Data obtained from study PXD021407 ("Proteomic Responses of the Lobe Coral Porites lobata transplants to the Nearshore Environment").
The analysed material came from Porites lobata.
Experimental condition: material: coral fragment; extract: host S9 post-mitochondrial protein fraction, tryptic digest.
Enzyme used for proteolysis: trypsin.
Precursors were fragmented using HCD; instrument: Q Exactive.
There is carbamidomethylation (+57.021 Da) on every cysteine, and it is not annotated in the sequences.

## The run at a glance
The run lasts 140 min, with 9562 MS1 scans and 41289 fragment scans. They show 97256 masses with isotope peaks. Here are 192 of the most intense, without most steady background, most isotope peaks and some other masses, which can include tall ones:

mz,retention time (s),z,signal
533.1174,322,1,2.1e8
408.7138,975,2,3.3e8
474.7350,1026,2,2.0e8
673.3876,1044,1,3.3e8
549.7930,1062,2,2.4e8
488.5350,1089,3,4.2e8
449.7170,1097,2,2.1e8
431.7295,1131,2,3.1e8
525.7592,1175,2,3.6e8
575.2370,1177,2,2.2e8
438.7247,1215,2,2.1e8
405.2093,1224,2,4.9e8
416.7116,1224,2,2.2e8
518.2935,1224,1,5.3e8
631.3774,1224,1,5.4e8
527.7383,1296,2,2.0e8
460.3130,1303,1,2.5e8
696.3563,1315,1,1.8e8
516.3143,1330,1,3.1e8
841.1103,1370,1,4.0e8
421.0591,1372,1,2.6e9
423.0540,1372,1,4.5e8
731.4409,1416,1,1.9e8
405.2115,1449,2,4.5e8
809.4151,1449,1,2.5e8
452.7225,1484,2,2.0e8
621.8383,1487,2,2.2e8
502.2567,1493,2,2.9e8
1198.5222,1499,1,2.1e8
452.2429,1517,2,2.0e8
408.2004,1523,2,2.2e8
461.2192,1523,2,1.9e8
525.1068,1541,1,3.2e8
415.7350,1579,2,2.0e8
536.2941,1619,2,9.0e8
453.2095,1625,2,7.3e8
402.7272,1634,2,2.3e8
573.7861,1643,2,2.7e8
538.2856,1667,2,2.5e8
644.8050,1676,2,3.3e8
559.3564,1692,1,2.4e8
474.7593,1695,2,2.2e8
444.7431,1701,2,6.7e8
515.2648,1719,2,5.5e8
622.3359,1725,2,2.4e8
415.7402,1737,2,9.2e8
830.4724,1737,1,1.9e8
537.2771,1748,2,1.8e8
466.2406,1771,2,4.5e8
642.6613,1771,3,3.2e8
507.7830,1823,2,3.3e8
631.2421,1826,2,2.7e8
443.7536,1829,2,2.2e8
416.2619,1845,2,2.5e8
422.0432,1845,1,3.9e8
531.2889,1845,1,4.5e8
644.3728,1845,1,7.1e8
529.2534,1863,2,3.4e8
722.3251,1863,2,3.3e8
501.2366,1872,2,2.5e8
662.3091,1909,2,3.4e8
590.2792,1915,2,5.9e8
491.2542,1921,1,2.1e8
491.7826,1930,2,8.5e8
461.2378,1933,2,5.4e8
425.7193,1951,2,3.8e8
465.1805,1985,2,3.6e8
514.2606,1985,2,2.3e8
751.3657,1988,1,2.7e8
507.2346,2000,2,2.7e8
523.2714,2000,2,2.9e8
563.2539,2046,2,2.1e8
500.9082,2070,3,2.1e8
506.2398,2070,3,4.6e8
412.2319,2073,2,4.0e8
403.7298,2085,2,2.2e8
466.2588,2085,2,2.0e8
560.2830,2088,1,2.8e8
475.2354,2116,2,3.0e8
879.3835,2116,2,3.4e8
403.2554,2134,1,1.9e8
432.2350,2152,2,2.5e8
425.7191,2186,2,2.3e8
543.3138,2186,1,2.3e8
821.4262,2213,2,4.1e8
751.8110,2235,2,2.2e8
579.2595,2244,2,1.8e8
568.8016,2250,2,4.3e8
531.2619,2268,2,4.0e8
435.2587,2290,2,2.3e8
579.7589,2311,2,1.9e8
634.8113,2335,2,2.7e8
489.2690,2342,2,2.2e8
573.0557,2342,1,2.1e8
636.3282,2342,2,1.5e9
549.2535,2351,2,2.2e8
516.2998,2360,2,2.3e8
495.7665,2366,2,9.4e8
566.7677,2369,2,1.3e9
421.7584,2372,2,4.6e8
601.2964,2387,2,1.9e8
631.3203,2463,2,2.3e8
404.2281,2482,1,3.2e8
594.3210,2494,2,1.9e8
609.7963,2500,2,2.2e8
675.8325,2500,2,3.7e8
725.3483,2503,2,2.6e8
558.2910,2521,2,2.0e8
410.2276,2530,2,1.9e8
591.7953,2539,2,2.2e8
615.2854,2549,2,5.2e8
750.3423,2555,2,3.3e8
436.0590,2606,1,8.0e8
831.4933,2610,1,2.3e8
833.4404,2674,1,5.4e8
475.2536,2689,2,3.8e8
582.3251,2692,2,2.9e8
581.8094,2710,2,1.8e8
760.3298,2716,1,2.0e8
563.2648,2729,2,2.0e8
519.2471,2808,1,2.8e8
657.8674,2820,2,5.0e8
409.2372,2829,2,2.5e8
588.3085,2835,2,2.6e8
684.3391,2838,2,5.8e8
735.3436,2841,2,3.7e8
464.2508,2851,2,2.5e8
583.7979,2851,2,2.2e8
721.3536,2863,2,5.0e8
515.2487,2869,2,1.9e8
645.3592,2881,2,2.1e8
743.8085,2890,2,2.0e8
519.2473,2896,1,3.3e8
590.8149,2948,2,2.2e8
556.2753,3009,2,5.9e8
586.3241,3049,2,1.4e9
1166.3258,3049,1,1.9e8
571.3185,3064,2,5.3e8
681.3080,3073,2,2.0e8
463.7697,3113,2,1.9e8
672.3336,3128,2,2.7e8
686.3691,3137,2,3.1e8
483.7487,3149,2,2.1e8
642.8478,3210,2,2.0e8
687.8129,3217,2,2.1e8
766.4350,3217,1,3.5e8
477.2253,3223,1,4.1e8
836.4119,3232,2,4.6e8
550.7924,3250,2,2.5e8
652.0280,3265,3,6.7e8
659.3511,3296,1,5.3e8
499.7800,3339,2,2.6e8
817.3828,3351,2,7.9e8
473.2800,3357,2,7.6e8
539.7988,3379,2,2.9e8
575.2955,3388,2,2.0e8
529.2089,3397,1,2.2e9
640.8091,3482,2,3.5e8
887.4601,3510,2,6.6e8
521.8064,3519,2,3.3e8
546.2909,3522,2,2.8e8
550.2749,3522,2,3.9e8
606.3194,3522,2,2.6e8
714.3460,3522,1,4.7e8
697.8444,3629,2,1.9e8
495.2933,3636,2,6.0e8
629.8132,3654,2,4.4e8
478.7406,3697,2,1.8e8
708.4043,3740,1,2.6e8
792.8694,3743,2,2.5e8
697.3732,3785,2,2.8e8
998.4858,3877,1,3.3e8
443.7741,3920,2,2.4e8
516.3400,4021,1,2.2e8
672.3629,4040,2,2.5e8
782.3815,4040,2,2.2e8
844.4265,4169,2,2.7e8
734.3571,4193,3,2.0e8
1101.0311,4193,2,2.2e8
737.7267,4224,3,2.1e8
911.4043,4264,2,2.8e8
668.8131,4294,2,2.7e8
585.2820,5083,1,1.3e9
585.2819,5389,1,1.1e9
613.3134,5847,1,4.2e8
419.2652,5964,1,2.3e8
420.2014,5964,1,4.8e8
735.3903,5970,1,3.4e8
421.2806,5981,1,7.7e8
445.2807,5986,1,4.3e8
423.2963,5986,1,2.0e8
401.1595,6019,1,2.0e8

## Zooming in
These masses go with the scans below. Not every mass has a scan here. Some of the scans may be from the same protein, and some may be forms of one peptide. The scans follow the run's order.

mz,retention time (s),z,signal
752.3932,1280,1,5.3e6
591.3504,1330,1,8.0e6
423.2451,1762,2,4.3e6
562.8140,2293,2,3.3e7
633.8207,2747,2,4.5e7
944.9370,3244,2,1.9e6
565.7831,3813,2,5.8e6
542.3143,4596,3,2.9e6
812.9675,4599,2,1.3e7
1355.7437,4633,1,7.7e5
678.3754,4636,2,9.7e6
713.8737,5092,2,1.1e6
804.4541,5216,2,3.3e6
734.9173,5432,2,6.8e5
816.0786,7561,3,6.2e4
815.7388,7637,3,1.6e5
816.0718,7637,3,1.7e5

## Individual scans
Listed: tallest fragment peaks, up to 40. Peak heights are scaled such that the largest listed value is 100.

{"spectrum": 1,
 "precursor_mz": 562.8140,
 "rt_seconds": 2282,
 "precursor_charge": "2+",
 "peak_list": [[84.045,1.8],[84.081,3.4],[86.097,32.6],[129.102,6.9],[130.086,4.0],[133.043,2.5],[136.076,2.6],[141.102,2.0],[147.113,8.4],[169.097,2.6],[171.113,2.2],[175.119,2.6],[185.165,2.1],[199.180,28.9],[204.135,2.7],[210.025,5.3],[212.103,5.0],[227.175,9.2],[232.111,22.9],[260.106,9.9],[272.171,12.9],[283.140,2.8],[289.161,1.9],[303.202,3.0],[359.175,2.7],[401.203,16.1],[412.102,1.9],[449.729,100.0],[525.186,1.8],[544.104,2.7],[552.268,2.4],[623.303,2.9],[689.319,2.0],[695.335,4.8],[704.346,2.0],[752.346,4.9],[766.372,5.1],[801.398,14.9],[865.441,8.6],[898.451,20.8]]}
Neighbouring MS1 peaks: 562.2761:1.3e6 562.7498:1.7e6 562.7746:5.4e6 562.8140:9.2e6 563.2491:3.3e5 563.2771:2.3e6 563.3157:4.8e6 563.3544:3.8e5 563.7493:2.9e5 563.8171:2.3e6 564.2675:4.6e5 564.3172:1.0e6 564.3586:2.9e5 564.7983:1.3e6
Candidates, best first: {"IIPPEEVAEK": "high, 90%"}
Labelled peaks: 147.11: y1 +K, 704.35: y6, 801.40: y7 +P, 401.20: y7^2, 898.45: y8 +P, 449.73: y8^2, 227.18: b2 +II, 129.10: y1-H2O, 130.09: y1-NH3, 199.18: a2, 171.11: int VA, 552.27: int PPEEV, 623.30: int PPEEVA, 84.05: imm(E-H2O), 84.08: imm(K-NH3), 86.10: imm(L/I)

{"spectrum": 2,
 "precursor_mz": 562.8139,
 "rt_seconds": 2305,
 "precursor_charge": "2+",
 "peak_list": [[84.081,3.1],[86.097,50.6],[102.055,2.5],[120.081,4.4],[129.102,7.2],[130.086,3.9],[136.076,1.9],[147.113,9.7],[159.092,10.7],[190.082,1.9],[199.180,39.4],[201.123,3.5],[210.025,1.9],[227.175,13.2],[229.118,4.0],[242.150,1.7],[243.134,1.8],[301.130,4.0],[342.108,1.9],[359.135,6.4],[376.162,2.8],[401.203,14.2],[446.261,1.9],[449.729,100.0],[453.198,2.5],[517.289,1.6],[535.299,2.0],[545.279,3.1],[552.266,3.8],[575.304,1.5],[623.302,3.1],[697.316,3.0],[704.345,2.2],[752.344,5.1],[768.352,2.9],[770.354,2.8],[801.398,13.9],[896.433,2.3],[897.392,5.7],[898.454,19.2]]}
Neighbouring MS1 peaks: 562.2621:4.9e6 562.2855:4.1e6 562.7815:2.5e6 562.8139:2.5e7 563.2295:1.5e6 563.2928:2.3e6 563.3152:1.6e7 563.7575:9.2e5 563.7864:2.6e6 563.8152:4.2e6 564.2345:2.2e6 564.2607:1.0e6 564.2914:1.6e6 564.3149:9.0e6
Same precursor as scan 1 and at about the same time. Recurring here: scan 1's b2, y1, y6, y7, y7^2, y8 and y8^2.
Candidates, best first: {"IIPPEEVAEK": "very high, 99%"}
Labelled peaks: 147.11: y1 +K, 446.26: y4 +VAE, 575.30: y5 +E, 704.35: y6 +E, 801.40: y7 +P, 401.20: y7^2, 898.45: y8 +P, 449.73: y8^2, 227.18: b2 +II, 129.10: y1-H2O, 130.09: y1-NH3, 199.18: a2, 201.12: int EV-CO, 229.12: int EV, 453.20: int PPEE, 552.27: int PPEEV, 623.30: int PPEEVA, 84.08: imm(K-NH3), 86.10: imm(L/I), 102.06: imm(E)

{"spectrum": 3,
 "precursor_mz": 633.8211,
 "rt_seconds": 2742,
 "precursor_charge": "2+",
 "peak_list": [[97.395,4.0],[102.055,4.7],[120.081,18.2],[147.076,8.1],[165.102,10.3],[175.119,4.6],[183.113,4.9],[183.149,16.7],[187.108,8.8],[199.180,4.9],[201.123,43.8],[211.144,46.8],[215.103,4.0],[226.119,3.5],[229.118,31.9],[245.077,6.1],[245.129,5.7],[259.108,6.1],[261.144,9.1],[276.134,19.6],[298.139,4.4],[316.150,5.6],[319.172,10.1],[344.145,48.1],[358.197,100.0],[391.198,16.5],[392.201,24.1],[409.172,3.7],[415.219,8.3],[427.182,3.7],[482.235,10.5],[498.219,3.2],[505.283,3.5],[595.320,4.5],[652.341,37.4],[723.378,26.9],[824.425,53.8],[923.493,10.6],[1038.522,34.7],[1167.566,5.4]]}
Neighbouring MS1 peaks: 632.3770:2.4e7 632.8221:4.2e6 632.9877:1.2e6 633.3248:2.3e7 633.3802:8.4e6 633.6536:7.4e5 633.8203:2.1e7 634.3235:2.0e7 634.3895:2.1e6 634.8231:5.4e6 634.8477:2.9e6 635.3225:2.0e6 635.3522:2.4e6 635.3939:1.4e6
Candidates, best first: {"VEDVTAGLYGSR": "very high, 99%"}
Labelled peaks: 175.12: y1 +R, 319.17: y3 +GS, 482.24: y4 +Y, 595.32: y5 +L, 652.34: y6 +G, 723.38: y7 +A, 824.43: y8 +T, 923.49: y9 +V, 1038.52: y10 +D, 1167.57: y11 +E, 229.12: b2 +VE, 344.15: b3 +D, 201.12: a2, 316.15: a3, 187.11: int DV-CO, 215.10: int DV, 245.08: int ED, 391.20: int GLYG, 102.06: imm(E)

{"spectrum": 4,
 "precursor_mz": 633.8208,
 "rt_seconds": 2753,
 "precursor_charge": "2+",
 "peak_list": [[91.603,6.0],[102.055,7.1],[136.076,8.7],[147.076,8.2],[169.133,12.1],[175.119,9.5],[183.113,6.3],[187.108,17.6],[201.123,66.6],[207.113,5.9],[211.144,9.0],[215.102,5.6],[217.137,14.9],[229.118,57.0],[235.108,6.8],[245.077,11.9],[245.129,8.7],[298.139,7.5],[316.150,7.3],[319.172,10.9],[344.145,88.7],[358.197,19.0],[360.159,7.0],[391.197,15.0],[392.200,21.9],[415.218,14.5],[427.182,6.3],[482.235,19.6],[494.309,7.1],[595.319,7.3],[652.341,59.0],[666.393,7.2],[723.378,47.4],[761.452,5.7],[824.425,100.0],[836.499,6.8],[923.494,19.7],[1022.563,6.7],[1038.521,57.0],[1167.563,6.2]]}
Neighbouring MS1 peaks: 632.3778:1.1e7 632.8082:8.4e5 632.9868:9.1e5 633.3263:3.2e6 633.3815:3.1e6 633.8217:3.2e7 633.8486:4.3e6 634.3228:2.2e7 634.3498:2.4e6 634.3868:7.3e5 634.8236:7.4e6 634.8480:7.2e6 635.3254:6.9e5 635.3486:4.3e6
The same precursor as scan 3 and at about the same time. Recurring here: scan 3's y4, y5, y6, y7, y8, y9, y10 and y11.
Candidates, best first: {"VEDVTAGLYGSR": "very high, 99%"}
Labelled peaks: 175.12: y1 +R, 319.17: y3 +GS, 482.24: y4 +Y, 595.32: y5 +L, 652.34: y6 +G, 723.38: y7 +A, 824.43: y8 +T, 923.49: y9 +V, 1038.52: y10 +D, 1167.56: y11 +E, 229.12: b2 +VE, 344.15: b3 +D, 201.12: a2, 316.15: a3, 187.11: int DV-CO, 215.10: int DV, 245.08: int ED, 391.20: int GLYG, 102.06: imm(E), 136.08: imm(Y)

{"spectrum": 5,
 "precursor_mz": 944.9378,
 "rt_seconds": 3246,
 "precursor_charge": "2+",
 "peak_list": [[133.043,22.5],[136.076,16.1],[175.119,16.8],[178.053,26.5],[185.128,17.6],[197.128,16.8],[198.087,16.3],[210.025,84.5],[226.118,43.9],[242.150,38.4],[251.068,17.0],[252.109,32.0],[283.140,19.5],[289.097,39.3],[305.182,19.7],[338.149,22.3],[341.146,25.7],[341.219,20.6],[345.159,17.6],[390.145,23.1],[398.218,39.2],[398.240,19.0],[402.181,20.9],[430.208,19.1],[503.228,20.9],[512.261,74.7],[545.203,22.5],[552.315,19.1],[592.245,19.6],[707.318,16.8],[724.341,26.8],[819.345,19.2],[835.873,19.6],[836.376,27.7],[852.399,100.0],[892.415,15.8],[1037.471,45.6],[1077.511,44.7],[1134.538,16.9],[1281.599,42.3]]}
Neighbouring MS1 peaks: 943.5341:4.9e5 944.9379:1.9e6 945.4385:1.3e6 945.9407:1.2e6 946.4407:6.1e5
Candidates, best first: {"FLHNPDQPQGFTGCALS": "very high, 99%"}
Labelled peaks: 1037.47: y10, 398.22: b3 +FLH, 512.26: b4 +N, 724.34: b6 +PD, 852.40: b7 +Q, 1077.51: b9 +PQ, 1134.54: b10 +G, 1281.60: b11 +F, 835.87: b15^2, 892.42: b16^2 +L, 707.32: b6-NH3, 283.14: int PQG, 289.10: int GCA, 341.15: int PDQ, 345.16: int CAL, 390.15: int TGCA, 402.18: int GCAL, 430.21: int PQGF, 133.04: imm(C(cam)), 836.38: b15^2 13C

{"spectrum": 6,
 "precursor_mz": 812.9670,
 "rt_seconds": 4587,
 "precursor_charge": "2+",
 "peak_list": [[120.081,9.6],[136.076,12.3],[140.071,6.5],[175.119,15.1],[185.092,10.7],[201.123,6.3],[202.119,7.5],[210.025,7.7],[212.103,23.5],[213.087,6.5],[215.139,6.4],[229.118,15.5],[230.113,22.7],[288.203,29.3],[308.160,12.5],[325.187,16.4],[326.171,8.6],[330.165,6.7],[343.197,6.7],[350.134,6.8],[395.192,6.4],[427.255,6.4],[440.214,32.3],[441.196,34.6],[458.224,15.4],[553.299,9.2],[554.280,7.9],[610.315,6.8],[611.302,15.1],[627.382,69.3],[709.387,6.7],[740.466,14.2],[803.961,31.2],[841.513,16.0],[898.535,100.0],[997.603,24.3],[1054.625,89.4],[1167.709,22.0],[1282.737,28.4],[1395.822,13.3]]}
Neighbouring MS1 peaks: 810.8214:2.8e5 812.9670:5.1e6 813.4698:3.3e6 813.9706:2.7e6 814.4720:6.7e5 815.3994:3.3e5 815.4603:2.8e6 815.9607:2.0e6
Candidates, best first: {"QTIDLGVGTIPLEIR": "very high, 99%"}
Labelled peaks: 175.12: y1 +R, 288.20: y2 +I, 627.38: y5 +PLE, 740.47: y6 +I, 841.51: y7 +T, 898.54: y8 +G, 997.60: y9 +V, 1054.63: y10 +G, 1167.71: y11 +L, 1282.74: y12 +D, 1395.82: y13 +I, 230.11: b2 +QT, 343.20: b3 +I, 458.22: b4 +D, 212.10: b2-H2O, 213.09: b2-NH3, 325.19: b3-H2O, 326.17: b3-NH3, 440.21: b4-H2O, 441.20: b4-NH3, 553.30: b5-H2O, 554.28: b5-NH3, 610.32: b6-H2O, 611.30: b6-NH3, 709.39: b7-H2O, 202.12: a2, 803.96: precursor-H2O^2, 201.12: int ID-CO, 215.14: int TI, 229.12: int ID, 330.17: int TID

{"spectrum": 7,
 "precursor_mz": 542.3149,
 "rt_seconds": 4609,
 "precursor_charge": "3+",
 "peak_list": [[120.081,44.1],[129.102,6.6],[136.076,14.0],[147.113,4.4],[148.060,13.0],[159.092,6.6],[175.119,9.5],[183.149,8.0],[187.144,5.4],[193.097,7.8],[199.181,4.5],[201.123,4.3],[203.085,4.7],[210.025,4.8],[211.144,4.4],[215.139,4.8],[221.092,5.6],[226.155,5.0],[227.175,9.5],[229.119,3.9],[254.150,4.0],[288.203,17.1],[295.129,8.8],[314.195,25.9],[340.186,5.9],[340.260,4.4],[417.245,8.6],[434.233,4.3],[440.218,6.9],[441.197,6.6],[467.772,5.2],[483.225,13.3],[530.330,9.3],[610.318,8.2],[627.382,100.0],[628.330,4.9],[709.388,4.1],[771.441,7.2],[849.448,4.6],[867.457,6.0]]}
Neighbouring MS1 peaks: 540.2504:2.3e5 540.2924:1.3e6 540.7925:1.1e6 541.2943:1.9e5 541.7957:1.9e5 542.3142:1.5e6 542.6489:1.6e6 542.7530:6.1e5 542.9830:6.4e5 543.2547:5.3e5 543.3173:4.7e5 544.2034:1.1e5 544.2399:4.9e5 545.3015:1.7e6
Same neutral mass as scan 6, at another charge and at about the same time. Recurring here: that scan's y1, y2 and y5.
Candidates, best first: {"QTIDLGVGTIPLEIR": "high, 90%"}
Labelled peaks: 175.12: y1 +R, 288.20: y2 +I, 417.25: y3 +E, 530.33: y4 +L, 627.38: y5 +P, 314.20: y5^2, 628.33: b6, 440.22: b4-H2O, 441.20: b4-NH3, 610.32: b6-H2O, 709.39: b7-H2O, 867.46: b9-H2O, 183.15: int IP-CO, 187.14: int TI-CO, 201.12: int ID-CO, 211.14: int IP, 215.14: int TI, 229.12: int ID, 340.19: int PLE

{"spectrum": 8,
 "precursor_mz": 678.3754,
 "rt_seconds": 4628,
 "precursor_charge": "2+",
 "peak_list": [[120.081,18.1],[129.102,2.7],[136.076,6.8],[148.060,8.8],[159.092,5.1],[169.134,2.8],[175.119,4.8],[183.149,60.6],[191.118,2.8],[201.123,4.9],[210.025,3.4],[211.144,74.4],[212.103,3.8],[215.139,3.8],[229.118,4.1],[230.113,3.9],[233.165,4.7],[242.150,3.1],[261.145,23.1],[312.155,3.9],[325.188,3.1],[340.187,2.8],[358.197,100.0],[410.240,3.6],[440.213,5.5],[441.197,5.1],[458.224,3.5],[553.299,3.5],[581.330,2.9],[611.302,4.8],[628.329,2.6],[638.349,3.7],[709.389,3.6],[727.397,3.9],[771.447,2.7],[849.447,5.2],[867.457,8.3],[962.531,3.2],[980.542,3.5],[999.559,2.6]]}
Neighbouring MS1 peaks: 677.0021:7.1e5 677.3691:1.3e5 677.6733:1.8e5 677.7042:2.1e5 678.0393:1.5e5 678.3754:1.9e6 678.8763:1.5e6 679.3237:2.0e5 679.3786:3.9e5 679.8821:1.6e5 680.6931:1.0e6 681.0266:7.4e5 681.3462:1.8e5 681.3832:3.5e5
Against scan 6, the neutral mass is about 269.18 Da lighter. Recurring here: that scan's b2 and b4. Shifted by that mass: that scan's y5 to 358.20 (y3 here).
Candidates, best first: {"QTIDLGVGTIPLE": "very high, 99%"}
Labelled peaks: 148.06: y1 +E, 261.15: y2 +L, 358.20: y3 +P, 230.11: b2 +QT, 458.22: b4 +ID, 628.33: b6 +LG, 727.40: b7 +V, 340.19: y3-H2O, 212.10: b2-H2O, 325.19: b3-H2O, 440.21: b4-H2O, 441.20: b4-NH3, 553.30: b5-H2O, 611.30: b6-NH3, 709.39: b7-H2O, 867.46: b9-H2O, 980.54: b10-H2O, 183.15: int IP-CO, 201.12: int ID-CO, 211.14: int IP, 215.14: int TI, 229.12: int ID

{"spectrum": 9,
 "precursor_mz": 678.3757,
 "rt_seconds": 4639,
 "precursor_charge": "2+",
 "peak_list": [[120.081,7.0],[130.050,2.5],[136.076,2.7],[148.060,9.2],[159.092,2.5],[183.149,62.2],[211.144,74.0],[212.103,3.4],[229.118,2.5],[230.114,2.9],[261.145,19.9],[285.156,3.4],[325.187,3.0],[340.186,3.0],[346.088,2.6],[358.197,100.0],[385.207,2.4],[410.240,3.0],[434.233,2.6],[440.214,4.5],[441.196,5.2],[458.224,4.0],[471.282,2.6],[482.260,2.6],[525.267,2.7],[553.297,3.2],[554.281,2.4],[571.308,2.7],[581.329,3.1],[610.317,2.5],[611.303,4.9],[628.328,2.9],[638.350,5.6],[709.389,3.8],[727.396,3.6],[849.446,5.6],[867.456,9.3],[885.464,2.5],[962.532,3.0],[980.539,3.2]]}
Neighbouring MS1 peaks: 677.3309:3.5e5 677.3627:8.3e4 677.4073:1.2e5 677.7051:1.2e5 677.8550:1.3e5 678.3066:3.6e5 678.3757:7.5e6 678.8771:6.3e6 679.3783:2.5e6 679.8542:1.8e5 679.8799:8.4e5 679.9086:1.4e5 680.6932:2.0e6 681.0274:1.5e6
The same precursor as scan 8 and at about the same time. Recurring here: scan 8's b2, b4, b6, b7, y1, y2 and y3.
Candidates, best first: {"QTIDLGVGTIPLE": "very high, 99%"}
Labelled peaks: 148.06: y1 +E, 261.15: y2 +L, 358.20: y3 +P, 471.28: y4 +I, 230.11: b2 +QT, 458.22: b4 +ID, 571.31: b5 +L, 628.33: b6 +G, 727.40: b7 +V, 885.46: b9 +GT, 130.05: y1-H2O, 340.19: y3-H2O, 212.10: b2-H2O, 325.19: b3-H2O, 440.21: b4-H2O, 441.20: b4-NH3, 553.30: b5-H2O, 554.28: b5-NH3, 610.32: b6-H2O, 611.30: b6-NH3, 709.39: b7-H2O, 867.46: b9-H2O, 980.54: b10-H2O, 183.15: int IP-CO, 211.14: int IP, 229.12: int ID, 385.21: int DLGV

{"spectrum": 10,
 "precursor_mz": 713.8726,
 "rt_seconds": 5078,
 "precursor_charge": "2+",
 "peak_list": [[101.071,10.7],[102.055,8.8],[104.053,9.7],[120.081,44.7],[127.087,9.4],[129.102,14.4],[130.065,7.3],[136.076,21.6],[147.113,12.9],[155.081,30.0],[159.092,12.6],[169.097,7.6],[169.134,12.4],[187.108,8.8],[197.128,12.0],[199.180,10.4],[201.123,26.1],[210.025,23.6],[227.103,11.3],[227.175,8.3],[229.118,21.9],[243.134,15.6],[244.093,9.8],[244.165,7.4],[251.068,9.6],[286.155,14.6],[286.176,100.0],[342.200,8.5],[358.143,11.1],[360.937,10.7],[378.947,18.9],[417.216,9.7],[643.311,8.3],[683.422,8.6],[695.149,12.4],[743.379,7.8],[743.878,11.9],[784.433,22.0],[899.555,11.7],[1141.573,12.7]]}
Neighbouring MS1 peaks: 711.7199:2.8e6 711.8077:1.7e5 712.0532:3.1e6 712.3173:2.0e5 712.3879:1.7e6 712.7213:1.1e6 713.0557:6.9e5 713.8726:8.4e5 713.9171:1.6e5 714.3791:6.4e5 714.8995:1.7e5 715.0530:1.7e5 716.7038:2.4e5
Candidates, best first: {"KVEGWALPEMPGL": "moderate, 65%"}
Labelled peaks: 286.18: y3 +PGL, 417.22: y4 +M, 643.31: y6 +PE, 784.43: b7, 1141.57: b10 +PEM, 358.14: int PEM, 102.06: imm(E), 104.05: imm(M), 159.09: imm(W)

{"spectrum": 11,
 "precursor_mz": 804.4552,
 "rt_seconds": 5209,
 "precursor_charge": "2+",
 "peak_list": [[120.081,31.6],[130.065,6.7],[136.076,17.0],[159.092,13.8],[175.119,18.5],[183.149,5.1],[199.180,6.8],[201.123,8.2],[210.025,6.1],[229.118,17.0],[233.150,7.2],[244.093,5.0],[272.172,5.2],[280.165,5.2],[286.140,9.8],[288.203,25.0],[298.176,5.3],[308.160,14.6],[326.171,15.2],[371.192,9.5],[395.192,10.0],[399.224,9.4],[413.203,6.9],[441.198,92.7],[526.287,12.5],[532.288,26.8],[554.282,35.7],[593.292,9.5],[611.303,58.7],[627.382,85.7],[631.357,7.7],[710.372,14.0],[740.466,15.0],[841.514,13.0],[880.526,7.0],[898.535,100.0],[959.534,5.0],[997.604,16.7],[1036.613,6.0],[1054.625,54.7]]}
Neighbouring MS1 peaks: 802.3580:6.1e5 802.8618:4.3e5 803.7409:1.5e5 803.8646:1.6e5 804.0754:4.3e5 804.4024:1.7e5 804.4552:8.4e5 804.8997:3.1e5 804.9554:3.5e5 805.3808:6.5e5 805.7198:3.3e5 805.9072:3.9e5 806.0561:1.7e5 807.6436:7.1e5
Against scan 6, the neutral mass is about 17.02 Da lighter. Shared peaks include that scan's y1, y2, y5, y6, y7, y8, y9 and y10. Moved by the same mass: that scan's b3 to 326.17, b4 to 441.20.
Candidates, best first: {"[Gln->pyro-Glu]-QTIDLGVGTIPLEIR": "very high, 99%"}
Labelled peaks: 175.12: y1 +R, 288.20: y2 +I, 627.38: y5 +PLE, 740.47: y6 +I, 841.51: y7 +T, 898.54: y8 +G, 997.60: y9 +V, 1054.63: y10 +G, 326.17: b3 +[Gln->pyro-Glu]-QTI, 441.20: b4 +D, 554.28: b5 +L, 611.30: b6 +G, 710.37: b7 +V, 880.53: y8-H2O, 1036.61: y10-H2O, 308.16: b3-H2O, 593.29: b6-H2O, 298.18: a3, 413.20: a4, 526.29: a5, 201.12: int ID-CO, 229.12: int ID, 286.14: int DLG, 399.22: int IDLG

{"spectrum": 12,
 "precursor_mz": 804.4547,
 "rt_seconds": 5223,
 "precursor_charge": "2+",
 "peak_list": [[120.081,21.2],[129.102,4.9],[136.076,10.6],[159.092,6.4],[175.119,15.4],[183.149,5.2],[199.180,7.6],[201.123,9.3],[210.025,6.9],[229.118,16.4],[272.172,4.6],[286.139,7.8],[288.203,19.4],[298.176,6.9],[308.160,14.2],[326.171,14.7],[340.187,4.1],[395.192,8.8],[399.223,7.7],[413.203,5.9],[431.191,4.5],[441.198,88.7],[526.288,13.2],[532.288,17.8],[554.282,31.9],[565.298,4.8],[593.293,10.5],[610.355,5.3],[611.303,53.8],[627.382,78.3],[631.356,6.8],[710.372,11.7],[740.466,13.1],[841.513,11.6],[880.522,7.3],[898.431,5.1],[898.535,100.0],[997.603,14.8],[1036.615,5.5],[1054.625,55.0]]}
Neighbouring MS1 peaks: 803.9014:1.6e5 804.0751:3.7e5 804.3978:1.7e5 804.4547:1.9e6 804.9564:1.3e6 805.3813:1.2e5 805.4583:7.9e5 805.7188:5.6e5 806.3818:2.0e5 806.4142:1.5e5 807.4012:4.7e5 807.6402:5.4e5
The same precursor as scan 11 and at about the same time. Shared peaks include that scan's y1, y2, y5, y6, y7, y8, y9 and y10.
Candidates, best first: {"[Gln->pyro-Glu]-QTIDLGVGTIPLEIR": "very high, 99%"}
Labelled peaks: 175.12: y1 +R, 288.20: y2 +I, 627.38: y5 +PLE, 740.47: y6 +I, 841.51: y7 +T, 898.54: y8 +G, 997.60: y9 +V, 1054.63: y10 +G, 326.17: b3 +[Gln->pyro-Glu]-QTI, 441.20: b4 +D, 554.28: b5 +L, 611.30: b6 +G, 710.37: b7 +V, 610.36: y5-NH3, 880.52: y8-H2O, 1036.62: y10-H2O, 308.16: b3-H2O, 593.29: b6-H2O, 298.18: a3, 413.20: a4, 526.29: a5, 201.12: int ID-CO, 229.12: int ID, 286.14: int DLG, 340.19: int PLE, 399.22: int IDLG

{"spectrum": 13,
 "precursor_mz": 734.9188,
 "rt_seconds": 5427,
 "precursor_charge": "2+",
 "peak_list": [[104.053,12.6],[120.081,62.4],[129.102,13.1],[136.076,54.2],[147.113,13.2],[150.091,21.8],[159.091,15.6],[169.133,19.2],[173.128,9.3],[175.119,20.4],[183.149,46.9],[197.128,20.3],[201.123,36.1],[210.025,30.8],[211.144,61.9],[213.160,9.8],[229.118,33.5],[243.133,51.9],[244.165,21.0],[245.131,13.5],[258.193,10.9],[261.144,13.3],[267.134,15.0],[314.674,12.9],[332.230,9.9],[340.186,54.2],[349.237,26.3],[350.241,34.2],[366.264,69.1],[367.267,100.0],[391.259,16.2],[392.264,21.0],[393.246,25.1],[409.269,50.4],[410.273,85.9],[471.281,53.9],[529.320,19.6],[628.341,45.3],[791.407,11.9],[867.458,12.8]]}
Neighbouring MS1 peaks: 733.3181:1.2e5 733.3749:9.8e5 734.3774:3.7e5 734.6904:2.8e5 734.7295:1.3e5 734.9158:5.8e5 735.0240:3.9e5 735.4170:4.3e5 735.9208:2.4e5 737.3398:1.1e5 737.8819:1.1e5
Relative to scan 9, this peptide measures about 113.09 Da heavier. Recurring here: scan 9's b6. Shifted by that mass: scan 9's y1 to 261.14 (y2 here), y3 to 471.28 (y4 here).
Candidates, best first: {"QTIDLGVGTIPLEI": "low, 60%"}
Labelled peaks: 261.14: y2 +EI, 471.28: y4 +PL, 628.34: b6, 243.13: y2-H2O, 867.46: b9-H2O

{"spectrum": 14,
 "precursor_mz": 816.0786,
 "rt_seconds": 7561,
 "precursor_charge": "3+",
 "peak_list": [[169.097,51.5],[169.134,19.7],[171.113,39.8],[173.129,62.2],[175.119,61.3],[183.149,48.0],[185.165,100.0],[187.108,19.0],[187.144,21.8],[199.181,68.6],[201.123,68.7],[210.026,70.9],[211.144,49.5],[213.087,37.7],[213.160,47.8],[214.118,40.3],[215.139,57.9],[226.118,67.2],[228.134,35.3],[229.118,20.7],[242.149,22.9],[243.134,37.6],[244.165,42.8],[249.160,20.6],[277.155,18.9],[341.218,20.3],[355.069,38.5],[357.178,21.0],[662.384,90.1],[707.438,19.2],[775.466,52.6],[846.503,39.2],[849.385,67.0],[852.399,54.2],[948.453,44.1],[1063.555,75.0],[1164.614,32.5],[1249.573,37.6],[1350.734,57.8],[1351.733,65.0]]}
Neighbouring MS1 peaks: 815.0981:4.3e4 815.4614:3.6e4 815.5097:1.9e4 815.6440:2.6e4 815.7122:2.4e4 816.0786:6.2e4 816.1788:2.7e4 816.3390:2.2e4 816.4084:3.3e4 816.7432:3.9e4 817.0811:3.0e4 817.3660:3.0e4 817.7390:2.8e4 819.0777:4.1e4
Candidates, best first: {"FLHNPDQPQGFTGCALSSTIVR via the M+1 peak": "high, 90%"}
Labelled peaks: 175.12: y1 +R, 662.38: y6, 775.47: y7 +L, 846.50: y8 +A, 1063.56: y10 +GC, 852.40: b7

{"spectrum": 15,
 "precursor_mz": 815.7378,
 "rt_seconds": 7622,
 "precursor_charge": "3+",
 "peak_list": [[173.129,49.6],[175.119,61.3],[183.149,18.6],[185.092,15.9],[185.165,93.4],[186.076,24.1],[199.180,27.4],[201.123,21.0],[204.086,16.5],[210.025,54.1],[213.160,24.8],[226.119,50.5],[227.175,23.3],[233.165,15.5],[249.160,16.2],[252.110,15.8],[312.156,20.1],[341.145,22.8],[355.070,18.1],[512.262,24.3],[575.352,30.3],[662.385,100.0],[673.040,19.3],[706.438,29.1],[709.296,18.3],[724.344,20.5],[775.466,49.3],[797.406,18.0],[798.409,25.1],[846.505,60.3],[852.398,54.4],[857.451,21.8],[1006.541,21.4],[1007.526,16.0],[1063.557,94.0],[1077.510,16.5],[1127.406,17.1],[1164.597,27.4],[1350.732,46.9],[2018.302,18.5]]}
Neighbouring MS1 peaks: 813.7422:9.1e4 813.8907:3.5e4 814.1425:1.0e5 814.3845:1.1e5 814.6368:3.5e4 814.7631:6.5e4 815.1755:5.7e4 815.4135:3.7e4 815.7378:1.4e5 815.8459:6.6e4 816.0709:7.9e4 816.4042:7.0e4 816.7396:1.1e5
Relative to scan 5, this peptide measures about 556.33 Da heavier. The peaks in common include that scan's b4, b6, b7 and b9.
Candidates, best first: {"FLHNPDQPQGFTGCALSSTIVR": "very high, 99%"}
Labelled peaks: 175.12: y1 +R, 575.35: y5, 662.39: y6 +S, 775.47: y7 +L, 846.51: y8 +A, 1006.54: y9 +C, 1063.56: y10 +G, 1164.60: y11 +T, 797.41: y15^2, 512.26: b4, 724.34: b6 +PD, 852.40: b7 +Q, 1077.51: b9 +PQ, 233.17: a2, 173.13: int LS-CO, 185.17: int IV-CO, 201.12: int LS, 213.16: int IV, 226.12: int QP, 252.11: int HN, 341.15: int PDQ

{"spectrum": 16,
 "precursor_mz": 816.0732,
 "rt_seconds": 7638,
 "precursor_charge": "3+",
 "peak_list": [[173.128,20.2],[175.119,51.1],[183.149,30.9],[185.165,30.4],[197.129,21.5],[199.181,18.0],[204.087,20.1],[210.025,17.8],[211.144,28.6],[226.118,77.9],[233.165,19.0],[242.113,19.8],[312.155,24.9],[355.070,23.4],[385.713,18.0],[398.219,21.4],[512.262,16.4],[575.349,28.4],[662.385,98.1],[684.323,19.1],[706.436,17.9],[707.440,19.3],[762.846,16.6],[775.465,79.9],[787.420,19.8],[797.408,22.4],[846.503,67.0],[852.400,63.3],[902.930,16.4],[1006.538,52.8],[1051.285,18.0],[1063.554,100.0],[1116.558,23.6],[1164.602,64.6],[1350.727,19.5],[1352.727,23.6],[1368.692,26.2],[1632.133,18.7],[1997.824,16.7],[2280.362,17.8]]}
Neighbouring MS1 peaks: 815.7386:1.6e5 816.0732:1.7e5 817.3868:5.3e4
Candidates, best first: {"FLHNPDQPQGFTGCALSSTIVR via the M+1 peak": "very high, 99%"}
Labelled peaks: 175.12: y1 +R, 575.35: y5, 662.39: y6 +S, 775.47: y7 +L, 846.50: y8 +A, 1006.54: y9 +C, 1063.55: y10 +G, 1164.60: y11 +T, 1368.69: y13 +GF, 797.41: y15^2 +PQ, 398.22: b3 +FLH, 512.26: b4 +N, 852.40: b7 +PDQ, 233.17: a2, 226.12: int QP

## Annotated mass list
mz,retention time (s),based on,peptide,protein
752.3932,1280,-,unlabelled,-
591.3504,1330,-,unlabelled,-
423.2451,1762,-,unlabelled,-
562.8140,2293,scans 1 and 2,IIPPEEVAEK,BHLH domain-containing protein (A0ABN8MWH9)
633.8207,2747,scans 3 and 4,VEDVTAGLYGSR,BHLH domain-containing protein (A0ABN8MWH9)
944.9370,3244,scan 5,FLHNPDQPQGFTGCALS,BHLH domain-containing protein (A0ABN8MWH9)
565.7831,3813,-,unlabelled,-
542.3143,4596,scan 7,QTIDLGVGTIPLEIR,BHLH domain-containing protein (A0ABN8MWH9)
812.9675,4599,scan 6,QTIDLGVGTIPLEIR,BHLH domain-containing protein (A0ABN8MWH9)
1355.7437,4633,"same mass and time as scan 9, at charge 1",QTIDLGVGTIPLE,BHLH domain-containing protein (A0ABN8MWH9)
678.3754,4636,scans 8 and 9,QTIDLGVGTIPLE,BHLH domain-containing protein (A0ABN8MWH9)
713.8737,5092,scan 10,KVEGWALPEMPGL (uncertain),"BHLH domain-containing protein (A0ABN8MWH9), if the peptide is right"
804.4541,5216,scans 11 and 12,[Gln->pyro-Glu]-QTIDLGVGTIPLEIR,BHLH domain-containing protein (A0ABN8MWH9)
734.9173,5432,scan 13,QTIDLGVGTIPLEI (uncertain),"BHLH domain-containing protein (A0ABN8MWH9), if the peptide is right"
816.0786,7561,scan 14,FLHNPDQPQGFTGCALSSTIVR via the M+1 peak,BHLH domain-containing protein (A0ABN8MWH9)
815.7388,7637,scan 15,FLHNPDQPQGFTGCALSSTIVR,BHLH domain-containing protein (A0ABN8MWH9)
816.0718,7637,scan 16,FLHNPDQPQGFTGCALSSTIVR via the M+1 peak,BHLH domain-containing protein (A0ABN8MWH9)

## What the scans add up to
- Scans 1, 2, 3, 4, 5, 6, 7, 8, 9, 11, 12, 14, 15 and 16: 6 peptides of BHLH domain-containing protein (PLOB_00025337, A0ABN8MWH9). These scans cover residues 814-823, 908-919 and 932-968 of its 1172 residues. Scans 10 and 13 may belong here too.